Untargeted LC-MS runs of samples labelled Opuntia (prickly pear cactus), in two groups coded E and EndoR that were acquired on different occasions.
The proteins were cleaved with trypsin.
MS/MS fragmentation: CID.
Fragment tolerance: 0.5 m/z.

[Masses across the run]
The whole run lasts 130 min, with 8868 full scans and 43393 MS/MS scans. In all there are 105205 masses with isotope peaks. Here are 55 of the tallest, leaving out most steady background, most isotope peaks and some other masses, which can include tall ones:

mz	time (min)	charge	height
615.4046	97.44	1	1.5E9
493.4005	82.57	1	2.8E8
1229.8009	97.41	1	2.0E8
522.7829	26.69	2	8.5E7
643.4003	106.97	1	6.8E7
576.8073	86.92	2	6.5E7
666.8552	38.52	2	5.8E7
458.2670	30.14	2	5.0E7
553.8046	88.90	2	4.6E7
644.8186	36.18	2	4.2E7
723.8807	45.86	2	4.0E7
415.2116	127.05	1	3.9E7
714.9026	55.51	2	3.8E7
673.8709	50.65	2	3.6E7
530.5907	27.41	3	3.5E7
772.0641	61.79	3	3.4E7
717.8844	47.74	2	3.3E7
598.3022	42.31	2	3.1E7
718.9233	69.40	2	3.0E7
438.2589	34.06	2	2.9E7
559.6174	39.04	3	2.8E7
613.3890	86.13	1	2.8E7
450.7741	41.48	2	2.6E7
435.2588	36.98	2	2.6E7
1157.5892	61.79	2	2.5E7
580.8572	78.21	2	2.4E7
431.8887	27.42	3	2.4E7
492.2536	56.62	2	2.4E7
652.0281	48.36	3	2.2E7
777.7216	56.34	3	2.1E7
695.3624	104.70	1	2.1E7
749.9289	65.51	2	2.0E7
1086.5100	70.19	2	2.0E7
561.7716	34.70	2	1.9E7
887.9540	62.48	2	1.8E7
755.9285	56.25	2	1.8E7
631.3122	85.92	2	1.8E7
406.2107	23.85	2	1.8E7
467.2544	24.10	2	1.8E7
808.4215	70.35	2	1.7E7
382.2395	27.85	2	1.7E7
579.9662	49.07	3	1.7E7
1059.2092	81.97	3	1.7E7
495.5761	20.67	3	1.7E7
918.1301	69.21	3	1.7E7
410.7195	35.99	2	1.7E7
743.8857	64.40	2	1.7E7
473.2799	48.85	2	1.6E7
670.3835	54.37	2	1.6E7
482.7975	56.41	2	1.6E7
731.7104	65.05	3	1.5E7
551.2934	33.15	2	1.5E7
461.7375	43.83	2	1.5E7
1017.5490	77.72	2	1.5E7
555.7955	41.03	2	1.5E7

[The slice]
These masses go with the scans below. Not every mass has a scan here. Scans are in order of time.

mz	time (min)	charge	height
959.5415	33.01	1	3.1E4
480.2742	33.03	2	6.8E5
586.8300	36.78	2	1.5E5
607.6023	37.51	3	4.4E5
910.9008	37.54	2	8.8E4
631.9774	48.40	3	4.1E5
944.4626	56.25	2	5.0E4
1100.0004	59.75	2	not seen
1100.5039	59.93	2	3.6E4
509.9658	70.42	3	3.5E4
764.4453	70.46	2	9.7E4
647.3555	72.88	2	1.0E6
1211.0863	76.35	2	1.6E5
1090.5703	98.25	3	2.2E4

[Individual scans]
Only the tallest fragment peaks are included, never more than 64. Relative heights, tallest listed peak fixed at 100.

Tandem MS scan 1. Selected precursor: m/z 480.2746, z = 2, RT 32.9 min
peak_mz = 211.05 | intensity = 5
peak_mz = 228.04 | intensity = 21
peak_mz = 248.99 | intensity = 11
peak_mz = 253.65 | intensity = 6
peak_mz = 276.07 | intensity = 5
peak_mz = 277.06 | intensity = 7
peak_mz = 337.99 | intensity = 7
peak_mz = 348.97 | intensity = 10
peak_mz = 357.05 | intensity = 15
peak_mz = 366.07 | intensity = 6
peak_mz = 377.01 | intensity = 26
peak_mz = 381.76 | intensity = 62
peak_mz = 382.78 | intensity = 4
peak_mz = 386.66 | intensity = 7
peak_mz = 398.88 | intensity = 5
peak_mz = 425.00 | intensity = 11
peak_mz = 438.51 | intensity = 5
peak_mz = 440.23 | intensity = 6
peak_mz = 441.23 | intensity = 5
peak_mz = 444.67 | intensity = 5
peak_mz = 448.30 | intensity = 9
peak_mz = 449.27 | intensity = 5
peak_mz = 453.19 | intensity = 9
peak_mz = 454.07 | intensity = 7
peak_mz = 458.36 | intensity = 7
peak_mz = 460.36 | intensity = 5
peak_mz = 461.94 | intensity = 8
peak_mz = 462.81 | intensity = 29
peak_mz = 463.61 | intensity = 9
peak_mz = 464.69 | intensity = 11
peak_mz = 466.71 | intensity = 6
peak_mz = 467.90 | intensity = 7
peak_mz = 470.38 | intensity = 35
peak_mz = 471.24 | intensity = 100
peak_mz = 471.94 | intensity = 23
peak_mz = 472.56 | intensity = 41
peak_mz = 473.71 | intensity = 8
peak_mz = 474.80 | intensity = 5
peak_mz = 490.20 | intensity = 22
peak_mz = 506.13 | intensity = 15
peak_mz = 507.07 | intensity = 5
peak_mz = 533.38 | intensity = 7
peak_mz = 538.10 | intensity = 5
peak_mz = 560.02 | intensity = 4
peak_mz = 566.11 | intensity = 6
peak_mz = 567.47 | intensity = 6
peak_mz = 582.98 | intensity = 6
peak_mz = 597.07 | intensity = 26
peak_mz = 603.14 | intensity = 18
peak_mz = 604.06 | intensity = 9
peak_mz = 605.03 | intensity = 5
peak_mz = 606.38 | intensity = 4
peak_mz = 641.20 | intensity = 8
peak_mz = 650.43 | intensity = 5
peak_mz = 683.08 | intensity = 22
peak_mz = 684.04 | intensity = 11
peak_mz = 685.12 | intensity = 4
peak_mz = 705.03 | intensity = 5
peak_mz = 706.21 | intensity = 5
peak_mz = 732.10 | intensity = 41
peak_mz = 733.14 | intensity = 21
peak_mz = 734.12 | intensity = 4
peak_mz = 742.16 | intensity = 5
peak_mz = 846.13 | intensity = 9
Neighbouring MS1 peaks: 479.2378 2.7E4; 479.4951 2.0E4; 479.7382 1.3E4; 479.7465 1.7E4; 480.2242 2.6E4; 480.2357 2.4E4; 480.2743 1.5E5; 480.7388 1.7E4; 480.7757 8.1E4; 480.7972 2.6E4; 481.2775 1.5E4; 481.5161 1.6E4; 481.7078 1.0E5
Labelled peaks: 276.07 y2 +EK; 377.01 y3 +T; 490.20 y4 +L; 603.14 y5 +L; 732.10 y6 +E; 846.13 y7 +N; 228.04 b2 +LN; 357.05 b3 +E; 211.05 b2-NH3; 453.19 b4-NH3; 566.11 b5-NH3; 471.24 precursor-H2O++; 604.06 y5 iso1; 733.14 y6 iso1
Peptide matches:
1. LNELLTEK - confident, 99%

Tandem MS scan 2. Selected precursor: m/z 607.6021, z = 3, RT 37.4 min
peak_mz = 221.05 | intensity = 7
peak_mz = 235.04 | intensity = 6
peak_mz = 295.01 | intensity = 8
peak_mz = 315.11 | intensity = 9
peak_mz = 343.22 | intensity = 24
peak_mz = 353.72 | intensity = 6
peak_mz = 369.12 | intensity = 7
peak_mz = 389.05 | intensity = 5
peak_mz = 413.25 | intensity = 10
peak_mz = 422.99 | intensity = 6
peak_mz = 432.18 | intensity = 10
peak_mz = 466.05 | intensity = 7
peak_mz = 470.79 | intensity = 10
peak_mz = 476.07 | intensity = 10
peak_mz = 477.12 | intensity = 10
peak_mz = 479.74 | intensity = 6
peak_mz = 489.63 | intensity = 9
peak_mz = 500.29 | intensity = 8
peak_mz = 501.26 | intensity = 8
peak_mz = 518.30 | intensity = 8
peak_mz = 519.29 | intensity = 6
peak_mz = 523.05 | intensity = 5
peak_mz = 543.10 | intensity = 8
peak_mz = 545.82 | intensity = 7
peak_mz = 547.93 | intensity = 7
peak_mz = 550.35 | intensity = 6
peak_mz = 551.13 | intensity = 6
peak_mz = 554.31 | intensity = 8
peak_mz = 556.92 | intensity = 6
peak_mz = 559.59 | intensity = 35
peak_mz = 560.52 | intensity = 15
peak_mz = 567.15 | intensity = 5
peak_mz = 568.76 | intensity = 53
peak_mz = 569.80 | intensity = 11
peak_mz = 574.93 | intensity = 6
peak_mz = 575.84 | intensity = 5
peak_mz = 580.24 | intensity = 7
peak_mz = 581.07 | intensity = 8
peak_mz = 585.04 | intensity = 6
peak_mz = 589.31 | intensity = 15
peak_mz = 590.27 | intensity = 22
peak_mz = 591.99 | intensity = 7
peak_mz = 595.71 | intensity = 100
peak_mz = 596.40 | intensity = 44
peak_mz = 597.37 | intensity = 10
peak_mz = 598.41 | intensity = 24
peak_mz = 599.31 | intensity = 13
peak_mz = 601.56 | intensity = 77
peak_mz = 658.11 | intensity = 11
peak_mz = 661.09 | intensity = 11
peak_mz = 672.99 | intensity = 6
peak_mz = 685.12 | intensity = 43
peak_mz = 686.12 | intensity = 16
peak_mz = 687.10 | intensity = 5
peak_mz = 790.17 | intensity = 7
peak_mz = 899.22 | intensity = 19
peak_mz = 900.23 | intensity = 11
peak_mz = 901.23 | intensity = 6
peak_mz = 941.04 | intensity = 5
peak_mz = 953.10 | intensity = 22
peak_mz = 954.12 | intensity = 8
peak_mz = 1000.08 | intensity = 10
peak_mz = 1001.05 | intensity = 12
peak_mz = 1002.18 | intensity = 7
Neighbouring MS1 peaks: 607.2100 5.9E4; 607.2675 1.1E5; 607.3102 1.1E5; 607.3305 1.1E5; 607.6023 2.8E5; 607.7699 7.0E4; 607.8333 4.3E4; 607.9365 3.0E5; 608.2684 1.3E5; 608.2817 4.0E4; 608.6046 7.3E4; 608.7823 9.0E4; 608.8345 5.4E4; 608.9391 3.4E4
Labelled peaks: 685.12 y6; 343.22 y6++; 479.74 y9++ +DGT; 500.29 b4; 432.18 b7++ +SFE; 489.63 b8++ +D; 518.30 b9++ +G; 568.76 b10++ +T; 413.25 y8-H2O++; 470.79 y9-H2O++; 221.05 a2; 601.56 precursor-H2O+++; 686.12 y6 iso1
Peptide matches:
1. M(ox)THNSFEDGTPTWGPK - probable, 90%

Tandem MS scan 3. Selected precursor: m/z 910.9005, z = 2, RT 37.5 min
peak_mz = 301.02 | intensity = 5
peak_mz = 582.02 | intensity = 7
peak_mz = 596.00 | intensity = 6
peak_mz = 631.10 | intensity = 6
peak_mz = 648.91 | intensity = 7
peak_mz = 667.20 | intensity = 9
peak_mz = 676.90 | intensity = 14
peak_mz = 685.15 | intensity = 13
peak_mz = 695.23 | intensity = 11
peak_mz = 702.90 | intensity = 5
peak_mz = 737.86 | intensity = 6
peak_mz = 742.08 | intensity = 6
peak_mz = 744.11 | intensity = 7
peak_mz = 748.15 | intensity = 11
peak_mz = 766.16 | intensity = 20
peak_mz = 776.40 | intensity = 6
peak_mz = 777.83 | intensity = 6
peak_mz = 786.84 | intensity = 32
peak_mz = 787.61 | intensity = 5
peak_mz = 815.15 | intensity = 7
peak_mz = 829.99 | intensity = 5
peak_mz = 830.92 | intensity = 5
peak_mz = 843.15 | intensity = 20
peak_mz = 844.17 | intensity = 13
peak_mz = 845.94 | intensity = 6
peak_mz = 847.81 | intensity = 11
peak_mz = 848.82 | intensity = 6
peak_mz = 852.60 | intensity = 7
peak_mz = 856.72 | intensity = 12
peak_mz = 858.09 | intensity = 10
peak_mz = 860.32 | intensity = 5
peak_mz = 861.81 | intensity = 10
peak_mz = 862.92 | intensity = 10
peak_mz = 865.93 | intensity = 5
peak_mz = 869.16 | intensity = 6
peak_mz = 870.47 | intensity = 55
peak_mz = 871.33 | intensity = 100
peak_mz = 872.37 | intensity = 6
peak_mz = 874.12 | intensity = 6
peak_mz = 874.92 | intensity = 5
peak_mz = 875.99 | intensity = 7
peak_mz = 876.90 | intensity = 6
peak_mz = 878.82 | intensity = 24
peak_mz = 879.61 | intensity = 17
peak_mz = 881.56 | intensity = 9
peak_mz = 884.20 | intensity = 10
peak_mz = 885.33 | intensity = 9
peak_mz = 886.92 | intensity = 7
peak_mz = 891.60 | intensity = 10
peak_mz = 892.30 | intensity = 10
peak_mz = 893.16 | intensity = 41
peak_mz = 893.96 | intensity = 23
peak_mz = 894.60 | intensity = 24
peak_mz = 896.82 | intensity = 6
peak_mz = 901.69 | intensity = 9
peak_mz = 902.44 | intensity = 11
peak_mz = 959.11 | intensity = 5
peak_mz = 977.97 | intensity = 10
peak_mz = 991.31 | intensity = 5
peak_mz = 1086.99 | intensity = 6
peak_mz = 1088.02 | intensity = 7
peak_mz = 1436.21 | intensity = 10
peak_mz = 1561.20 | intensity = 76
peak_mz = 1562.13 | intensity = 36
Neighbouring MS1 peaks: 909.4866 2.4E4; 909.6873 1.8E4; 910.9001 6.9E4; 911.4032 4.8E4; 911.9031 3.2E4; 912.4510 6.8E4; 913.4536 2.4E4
Labelled peaks: 301.02 y3 +GPK; 685.15 y6 +PTW; 843.15 y8 +GT; 786.84 y14++; 862.92 b7; 977.97 b8 +D; 667.20 y6-H2O; 845.94 b7-NH3; 901.69 precursor-H2O++; 844.17 y8 iso1
Peptide matches:
1. M(ox)THNSFEDGTPTWGPK - probable, 90%

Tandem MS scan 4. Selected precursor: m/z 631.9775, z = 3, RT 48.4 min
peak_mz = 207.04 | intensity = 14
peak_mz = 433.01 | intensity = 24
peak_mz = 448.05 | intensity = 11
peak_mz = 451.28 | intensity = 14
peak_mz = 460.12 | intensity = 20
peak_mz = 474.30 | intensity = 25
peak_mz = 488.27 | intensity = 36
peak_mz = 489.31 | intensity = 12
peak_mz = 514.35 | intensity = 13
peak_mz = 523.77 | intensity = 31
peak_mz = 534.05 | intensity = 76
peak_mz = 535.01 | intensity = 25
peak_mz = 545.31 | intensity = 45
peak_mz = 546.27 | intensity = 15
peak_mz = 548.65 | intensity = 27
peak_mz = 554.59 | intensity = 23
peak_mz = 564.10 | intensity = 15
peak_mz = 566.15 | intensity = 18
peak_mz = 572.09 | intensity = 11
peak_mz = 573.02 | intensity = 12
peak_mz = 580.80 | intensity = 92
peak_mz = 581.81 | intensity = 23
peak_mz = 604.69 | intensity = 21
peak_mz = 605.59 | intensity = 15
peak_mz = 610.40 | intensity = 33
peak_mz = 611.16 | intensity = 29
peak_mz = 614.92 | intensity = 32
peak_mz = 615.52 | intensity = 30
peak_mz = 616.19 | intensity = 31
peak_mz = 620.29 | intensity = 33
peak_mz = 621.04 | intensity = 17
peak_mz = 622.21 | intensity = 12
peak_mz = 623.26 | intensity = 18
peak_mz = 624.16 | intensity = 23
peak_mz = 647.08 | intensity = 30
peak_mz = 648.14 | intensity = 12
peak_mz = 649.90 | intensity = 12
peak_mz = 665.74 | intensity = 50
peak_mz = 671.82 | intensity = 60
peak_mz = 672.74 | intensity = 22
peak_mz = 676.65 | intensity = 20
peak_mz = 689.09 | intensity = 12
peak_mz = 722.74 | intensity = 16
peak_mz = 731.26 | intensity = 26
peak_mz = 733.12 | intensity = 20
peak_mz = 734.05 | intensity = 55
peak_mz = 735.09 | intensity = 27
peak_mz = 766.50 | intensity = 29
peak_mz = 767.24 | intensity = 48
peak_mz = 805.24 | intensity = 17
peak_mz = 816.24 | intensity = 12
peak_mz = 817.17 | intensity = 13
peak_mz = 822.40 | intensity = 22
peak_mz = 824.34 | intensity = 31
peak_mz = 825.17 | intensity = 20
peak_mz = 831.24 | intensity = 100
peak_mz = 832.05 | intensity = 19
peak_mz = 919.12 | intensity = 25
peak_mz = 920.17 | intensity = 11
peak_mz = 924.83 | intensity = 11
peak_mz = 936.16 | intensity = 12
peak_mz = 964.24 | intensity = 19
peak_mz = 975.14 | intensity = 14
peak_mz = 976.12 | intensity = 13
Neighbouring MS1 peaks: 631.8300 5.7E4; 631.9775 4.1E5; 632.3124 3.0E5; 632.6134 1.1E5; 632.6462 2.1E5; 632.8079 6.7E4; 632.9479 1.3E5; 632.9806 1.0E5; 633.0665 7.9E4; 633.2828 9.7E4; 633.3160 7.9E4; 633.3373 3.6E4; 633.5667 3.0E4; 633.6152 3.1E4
Labelled peaks: 433.01 y4; 534.05 y5 +T; 647.08 y6 +I; 734.05 y7 +S; 805.24 y8 +A; 919.12 y9 +N; 460.12 y9++; 824.34 y15++; 975.14 b8; 488.27 b8++; 545.31 b9++ +N; 580.80 b10++ +A; 624.16 b11++ +S; 731.26 b13++ +IT; 817.17 b15++ +N(deam)G; 671.82 b12-H2O++; 535.01 y5 iso1; 648.14 y6 iso1; 735.09 y7 iso1; 920.17 y9 iso1
Peptide matches:
1. M(ox)VYAHFPINASITN(deam)GNK - likely, 70%
2. M(ox)VYAHFPINASITNGN(deam)K - unlikely, 10%
The doubt is over which residue is modified.

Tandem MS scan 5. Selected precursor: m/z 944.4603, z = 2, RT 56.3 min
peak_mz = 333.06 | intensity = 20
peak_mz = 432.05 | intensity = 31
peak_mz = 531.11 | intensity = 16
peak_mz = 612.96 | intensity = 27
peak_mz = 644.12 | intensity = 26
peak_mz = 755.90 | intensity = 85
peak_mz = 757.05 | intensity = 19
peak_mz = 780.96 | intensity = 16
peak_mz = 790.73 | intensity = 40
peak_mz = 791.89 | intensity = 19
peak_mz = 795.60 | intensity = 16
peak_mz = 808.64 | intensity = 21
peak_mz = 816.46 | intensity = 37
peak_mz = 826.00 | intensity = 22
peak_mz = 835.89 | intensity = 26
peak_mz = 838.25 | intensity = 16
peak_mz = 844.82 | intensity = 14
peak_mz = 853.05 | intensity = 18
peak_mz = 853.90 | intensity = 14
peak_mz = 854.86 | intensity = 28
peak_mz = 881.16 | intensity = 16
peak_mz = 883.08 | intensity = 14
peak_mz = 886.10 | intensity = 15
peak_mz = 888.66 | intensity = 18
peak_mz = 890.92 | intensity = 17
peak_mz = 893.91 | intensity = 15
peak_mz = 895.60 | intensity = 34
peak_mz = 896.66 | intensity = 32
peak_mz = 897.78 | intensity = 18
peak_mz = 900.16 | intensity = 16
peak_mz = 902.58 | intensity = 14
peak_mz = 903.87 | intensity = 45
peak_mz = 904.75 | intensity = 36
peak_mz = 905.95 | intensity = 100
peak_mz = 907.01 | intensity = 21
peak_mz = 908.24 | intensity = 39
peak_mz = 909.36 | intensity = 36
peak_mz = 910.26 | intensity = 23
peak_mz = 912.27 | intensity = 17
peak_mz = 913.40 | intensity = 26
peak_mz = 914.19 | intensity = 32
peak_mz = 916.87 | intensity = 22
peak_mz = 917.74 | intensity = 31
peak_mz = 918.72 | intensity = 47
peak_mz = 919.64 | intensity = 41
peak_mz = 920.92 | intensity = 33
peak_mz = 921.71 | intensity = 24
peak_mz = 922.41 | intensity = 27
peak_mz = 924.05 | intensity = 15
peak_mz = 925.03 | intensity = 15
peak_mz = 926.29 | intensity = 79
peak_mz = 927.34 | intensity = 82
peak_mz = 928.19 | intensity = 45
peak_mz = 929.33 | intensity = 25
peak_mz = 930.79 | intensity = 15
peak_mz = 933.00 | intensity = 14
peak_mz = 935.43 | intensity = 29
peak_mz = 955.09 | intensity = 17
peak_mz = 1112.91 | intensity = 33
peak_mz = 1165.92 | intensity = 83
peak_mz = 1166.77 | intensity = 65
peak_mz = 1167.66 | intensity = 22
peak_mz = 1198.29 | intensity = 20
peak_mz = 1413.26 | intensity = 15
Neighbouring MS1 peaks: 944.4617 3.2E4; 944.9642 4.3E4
Labelled peaks: 333.06 y3 +GEK; 432.05 y4 +V; 531.11 y5 +V; 902.58 y8-H2O; 935.43 precursor-H2O++
Peptide matches:
1. EAQM(ox)SQYNYILVVGEK - possible, 40%

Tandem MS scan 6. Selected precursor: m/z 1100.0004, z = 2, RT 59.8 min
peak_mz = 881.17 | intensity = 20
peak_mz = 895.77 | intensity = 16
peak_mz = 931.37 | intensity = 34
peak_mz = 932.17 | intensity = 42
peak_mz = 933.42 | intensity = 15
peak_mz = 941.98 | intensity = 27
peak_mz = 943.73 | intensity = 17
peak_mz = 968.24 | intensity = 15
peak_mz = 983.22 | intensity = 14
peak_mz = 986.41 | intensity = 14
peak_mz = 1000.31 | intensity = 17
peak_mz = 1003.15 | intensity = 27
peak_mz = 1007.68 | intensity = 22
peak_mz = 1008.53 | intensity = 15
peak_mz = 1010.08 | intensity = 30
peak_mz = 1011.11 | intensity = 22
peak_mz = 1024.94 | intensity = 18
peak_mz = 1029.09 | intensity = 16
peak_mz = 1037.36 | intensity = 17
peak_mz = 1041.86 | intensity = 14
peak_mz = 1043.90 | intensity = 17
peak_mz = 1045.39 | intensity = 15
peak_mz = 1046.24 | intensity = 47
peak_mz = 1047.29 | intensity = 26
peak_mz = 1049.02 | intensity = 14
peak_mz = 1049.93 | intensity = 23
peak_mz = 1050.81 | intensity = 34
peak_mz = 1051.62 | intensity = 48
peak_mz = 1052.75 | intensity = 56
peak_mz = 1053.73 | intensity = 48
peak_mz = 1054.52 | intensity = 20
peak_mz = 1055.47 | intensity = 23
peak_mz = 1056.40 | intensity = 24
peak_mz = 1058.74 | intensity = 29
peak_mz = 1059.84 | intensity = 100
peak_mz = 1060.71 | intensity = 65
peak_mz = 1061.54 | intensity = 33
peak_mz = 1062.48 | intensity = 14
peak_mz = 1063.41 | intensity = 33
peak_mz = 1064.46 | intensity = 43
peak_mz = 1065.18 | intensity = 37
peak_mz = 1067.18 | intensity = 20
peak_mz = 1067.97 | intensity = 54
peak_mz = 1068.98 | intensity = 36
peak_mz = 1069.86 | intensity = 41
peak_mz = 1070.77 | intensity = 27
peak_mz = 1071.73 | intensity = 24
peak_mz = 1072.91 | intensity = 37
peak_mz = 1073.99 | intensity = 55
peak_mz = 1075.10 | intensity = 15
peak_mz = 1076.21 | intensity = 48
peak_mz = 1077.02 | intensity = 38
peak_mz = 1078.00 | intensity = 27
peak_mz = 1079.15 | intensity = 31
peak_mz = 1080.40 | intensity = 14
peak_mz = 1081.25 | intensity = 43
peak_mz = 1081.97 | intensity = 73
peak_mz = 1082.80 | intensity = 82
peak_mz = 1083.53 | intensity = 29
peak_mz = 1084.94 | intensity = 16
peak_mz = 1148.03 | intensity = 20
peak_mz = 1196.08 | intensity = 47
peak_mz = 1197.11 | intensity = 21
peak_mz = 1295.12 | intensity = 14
Labelled peaks: 881.17 y8
Peptide matches:
1. IALGVSESM(ox)VWEDC(cam)SDTVGK - probable, 90%

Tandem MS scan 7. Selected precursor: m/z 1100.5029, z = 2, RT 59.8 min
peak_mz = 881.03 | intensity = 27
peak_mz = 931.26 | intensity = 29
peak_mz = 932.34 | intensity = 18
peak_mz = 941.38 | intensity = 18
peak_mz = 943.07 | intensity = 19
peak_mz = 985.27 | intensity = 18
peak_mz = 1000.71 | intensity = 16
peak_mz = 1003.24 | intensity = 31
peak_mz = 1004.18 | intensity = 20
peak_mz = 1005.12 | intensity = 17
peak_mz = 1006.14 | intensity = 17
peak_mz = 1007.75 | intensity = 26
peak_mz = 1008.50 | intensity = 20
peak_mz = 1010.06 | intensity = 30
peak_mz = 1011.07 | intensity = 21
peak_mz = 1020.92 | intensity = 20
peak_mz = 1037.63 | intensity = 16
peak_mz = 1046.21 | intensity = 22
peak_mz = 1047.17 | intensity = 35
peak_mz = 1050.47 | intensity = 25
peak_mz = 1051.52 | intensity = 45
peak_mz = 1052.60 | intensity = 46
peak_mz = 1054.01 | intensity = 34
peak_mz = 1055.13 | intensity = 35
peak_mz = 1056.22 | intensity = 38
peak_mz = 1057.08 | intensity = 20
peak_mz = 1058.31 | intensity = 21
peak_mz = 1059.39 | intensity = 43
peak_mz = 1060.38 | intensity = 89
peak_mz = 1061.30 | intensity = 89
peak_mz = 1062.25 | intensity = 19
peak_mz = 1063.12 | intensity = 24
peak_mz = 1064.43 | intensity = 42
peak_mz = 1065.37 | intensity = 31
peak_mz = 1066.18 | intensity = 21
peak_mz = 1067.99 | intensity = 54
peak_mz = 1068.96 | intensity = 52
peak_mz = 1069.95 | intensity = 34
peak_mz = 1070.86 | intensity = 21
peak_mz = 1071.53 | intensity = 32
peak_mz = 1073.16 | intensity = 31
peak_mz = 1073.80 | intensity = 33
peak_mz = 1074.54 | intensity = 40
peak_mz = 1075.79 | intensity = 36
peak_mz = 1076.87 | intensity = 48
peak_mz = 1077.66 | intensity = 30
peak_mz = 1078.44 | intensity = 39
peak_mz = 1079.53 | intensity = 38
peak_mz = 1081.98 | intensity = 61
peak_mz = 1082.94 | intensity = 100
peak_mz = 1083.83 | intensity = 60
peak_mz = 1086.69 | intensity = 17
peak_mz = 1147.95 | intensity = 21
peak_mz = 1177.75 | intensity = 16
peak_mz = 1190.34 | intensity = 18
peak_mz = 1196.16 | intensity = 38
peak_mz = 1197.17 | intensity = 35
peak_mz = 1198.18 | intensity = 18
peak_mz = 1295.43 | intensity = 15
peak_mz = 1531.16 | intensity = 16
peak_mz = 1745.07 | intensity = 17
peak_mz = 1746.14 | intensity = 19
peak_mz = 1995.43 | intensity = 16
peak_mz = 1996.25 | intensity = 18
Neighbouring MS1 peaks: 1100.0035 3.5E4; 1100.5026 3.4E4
Labelled peaks: 1295.43 y11
Peptide matches:
1. IALGVSESM(ox)VWEDC(cam)SDTVGK selected as M+1 - likely, 70%

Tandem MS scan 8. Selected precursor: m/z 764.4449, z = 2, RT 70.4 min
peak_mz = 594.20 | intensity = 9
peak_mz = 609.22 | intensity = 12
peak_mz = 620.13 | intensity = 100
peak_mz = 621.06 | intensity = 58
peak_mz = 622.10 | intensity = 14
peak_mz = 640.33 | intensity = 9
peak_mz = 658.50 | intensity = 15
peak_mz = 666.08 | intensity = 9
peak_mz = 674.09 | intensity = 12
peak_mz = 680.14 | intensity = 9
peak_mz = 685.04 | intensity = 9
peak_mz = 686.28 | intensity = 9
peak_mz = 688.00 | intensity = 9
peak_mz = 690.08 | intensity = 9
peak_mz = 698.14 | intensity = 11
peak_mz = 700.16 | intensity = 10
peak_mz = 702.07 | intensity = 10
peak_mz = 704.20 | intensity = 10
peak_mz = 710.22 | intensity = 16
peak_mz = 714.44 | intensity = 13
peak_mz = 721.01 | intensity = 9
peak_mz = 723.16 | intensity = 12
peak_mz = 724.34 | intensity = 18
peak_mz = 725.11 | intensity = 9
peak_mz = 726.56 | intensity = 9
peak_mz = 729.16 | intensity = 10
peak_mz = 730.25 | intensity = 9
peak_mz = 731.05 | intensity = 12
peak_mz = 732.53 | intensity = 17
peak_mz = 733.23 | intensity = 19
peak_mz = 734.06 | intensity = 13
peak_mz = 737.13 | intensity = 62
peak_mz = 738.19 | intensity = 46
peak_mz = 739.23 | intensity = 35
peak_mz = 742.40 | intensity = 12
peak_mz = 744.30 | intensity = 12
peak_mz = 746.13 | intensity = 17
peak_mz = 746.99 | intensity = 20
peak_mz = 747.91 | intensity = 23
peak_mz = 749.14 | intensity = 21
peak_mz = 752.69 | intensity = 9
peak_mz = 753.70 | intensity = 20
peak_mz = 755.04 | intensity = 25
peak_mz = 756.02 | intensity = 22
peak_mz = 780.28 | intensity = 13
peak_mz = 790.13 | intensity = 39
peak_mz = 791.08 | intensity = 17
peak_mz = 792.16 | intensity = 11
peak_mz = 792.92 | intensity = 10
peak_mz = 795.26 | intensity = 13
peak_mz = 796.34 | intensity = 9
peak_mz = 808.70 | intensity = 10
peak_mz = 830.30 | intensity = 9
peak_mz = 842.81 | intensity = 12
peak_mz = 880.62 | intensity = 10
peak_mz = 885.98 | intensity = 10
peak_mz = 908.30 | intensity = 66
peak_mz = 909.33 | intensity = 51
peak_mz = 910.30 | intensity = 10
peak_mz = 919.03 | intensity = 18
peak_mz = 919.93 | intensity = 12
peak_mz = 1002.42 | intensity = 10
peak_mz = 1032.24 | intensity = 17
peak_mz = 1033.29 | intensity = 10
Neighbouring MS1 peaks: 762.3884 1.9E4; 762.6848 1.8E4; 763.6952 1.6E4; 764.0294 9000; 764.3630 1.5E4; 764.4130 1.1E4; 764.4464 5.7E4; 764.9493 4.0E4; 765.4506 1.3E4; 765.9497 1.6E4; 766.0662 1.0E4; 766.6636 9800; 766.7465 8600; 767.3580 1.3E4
Labelled peaks: 620.13 y5; 733.23 y6 +L; 790.13 y7 +G; 1032.24 y9 +LE; 609.22 b6; 795.26 b8 +EG; 908.30 b9 +L; 791.08 y7 iso1; 796.34 b8 iso1; 1033.29 y9 iso1
Peptide matches:
1. VILGLLEGLPTM(ox)QK - probable, 90%

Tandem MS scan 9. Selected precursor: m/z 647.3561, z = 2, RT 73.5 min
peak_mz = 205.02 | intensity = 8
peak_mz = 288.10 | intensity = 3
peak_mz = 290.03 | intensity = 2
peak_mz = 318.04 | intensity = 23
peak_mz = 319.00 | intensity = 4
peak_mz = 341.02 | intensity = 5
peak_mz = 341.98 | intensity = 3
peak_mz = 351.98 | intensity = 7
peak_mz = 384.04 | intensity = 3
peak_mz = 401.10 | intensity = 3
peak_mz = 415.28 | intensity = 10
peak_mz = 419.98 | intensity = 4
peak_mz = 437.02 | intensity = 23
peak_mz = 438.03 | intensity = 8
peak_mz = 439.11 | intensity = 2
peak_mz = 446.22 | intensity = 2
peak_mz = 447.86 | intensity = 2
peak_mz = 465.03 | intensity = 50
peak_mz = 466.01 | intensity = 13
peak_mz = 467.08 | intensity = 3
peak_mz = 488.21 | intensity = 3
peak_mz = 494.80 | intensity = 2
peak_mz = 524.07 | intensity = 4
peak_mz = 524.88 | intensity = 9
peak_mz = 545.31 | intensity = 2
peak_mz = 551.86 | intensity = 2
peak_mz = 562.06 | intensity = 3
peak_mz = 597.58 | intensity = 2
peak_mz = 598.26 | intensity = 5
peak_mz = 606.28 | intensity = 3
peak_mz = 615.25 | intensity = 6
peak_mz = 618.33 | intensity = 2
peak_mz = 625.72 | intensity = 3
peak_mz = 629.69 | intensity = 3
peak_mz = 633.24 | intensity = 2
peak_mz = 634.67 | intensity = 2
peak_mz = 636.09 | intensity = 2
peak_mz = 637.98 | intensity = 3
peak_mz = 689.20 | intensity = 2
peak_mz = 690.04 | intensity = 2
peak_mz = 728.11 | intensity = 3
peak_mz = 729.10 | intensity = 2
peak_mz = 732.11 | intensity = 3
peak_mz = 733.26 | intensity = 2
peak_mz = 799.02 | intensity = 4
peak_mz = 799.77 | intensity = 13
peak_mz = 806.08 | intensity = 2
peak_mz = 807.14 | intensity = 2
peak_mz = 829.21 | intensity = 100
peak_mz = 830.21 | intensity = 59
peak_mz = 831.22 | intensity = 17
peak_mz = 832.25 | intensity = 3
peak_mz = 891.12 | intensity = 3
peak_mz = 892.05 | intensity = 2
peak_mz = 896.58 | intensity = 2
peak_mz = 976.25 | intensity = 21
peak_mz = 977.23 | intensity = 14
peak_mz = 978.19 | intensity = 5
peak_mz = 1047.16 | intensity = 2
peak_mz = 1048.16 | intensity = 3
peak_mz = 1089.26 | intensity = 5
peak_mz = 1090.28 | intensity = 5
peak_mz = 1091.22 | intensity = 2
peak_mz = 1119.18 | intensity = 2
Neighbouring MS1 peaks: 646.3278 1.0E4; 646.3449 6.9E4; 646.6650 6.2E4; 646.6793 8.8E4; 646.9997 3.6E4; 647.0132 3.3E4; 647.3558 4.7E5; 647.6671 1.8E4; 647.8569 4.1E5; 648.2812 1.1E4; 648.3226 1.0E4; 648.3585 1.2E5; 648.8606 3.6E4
Labelled peaks: 288.10 y2 +IR; 401.10 y3 +I; 488.21 y4 +S; 732.11 y6 +PF; 829.21 y7 +P; 415.28 y7++; 976.25 y8 +F; 205.02 b2 +GM(ox); 318.04 b3 +I; 465.03 b4 +F; 562.06 b5 +P; 806.08 b7 +PF; 384.04 y3-NH3; 290.03 a3; 437.02 a4; 466.01 b4 iso1; 830.21 y7 iso1; 977.23 y8 iso1
Peptide matches:
1. GM(ox)IFPPFSIIR - confident, 99%

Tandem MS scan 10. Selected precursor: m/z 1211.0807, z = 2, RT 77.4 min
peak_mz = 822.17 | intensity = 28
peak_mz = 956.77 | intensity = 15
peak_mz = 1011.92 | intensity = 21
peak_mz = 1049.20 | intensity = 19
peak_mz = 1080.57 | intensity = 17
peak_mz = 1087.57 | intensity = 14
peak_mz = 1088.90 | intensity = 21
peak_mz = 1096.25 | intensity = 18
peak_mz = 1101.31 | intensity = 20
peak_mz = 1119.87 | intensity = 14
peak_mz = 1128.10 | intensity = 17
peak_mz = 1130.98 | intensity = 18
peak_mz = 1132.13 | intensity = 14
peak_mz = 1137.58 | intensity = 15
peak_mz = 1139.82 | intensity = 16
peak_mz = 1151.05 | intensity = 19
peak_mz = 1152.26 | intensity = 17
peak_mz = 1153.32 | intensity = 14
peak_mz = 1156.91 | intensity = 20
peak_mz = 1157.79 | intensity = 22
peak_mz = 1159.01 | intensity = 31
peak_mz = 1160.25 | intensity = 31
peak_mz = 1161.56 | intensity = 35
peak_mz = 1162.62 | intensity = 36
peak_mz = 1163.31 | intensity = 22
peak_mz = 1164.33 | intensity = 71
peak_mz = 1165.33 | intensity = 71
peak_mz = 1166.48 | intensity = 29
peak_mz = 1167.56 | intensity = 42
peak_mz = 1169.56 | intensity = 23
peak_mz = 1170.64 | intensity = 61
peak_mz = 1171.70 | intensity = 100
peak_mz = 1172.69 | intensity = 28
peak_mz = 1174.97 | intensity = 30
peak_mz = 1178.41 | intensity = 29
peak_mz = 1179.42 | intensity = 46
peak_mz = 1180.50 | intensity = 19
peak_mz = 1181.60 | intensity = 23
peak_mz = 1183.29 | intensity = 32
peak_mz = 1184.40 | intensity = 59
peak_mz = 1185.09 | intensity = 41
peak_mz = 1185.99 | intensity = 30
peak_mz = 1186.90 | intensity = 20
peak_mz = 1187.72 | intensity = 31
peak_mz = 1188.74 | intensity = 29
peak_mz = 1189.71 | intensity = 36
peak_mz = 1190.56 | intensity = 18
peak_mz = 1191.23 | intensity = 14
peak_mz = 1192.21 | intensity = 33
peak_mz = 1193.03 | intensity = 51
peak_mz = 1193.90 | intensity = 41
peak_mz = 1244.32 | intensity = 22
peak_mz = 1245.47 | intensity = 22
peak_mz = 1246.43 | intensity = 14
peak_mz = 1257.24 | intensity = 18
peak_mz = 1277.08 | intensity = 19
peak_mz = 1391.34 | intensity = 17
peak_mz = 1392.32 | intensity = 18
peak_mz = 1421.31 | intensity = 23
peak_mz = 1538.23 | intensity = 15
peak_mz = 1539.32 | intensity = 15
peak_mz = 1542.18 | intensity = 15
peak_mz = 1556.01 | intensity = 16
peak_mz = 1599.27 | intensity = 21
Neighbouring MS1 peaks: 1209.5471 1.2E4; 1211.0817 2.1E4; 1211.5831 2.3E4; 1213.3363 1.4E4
Labelled peaks: 1164.33 y11
Peptide matches:
1. DM(ox)LYNQTFNLDQVSFAAEGLK selected as M+1 - unlikely, 10%
2. DM(ox)LYNQTFNLDQVSFAAEGIK selected as M+1 - unlikely, 10%
3. ISQSTPAHGQC(cam)TPADQPGQRER - unlikely, 5%

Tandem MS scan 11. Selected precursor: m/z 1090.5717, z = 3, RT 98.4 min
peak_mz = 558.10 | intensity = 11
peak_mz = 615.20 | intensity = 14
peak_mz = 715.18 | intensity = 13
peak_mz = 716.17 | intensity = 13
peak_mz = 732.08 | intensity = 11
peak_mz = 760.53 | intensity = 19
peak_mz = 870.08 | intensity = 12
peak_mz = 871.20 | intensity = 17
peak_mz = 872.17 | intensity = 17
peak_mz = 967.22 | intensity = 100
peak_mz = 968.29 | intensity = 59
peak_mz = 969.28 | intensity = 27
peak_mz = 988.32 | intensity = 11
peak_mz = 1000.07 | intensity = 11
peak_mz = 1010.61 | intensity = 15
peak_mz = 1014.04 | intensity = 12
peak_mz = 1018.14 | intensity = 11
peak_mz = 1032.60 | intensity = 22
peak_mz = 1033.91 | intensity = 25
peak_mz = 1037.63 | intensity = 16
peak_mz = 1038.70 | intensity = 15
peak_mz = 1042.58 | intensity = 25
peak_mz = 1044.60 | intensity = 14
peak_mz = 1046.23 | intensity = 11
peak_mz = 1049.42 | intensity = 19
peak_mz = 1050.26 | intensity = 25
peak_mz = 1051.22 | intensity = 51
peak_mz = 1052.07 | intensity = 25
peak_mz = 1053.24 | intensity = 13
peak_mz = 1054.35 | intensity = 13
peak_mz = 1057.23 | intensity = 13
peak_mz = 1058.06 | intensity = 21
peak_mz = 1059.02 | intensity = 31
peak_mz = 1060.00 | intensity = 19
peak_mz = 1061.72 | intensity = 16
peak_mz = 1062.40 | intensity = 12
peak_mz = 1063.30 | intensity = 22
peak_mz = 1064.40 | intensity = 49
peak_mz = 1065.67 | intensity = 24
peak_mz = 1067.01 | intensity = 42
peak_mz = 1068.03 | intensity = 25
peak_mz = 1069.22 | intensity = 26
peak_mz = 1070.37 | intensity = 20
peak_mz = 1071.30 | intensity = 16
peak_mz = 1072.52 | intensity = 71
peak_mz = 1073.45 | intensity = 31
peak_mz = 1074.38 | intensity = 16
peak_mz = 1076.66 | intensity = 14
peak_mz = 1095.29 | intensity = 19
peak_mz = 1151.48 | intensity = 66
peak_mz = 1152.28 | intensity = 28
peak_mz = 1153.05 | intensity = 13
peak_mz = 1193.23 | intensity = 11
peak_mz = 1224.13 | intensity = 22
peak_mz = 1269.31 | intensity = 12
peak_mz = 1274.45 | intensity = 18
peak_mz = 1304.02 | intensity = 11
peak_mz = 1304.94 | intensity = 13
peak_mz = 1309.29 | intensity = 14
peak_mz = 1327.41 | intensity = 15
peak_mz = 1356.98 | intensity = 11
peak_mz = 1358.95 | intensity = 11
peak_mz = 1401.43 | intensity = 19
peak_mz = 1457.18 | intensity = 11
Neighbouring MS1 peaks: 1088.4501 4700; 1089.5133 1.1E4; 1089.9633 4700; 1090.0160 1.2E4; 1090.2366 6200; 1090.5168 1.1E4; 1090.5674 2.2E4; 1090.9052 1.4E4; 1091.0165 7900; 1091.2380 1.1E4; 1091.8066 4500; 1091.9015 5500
Labelled peaks: none
Peptide matches: unknown

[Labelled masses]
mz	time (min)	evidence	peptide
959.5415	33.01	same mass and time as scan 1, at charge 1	LNELLTEK
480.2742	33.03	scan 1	LNELLTEK
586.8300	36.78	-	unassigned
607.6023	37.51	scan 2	M(ox)THNSFEDGTPTWGPK
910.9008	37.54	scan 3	M(ox)THNSFEDGTPTWGPK
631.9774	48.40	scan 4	M(ox)VYAHFPINASITN(deam)GNK (site uncertain)
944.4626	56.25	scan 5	EAQM(ox)SQYNYILVVGEK (only a guess)
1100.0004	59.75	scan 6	IALGVSESM(ox)VWEDC(cam)SDTVGK
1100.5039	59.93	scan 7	IALGVSESM(ox)VWEDC(cam)SDTVGK selected as M+1 (uncertain)
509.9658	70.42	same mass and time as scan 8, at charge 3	VILGLLEGLPTM(ox)QK
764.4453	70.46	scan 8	VILGLLEGLPTM(ox)QK
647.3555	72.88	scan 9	GM(ox)IFPPFSIIR
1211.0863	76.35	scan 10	DM(ox)LYNQTFNLDQVSFAAEGLK selected as M+1 (only a guess)
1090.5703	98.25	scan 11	unassigned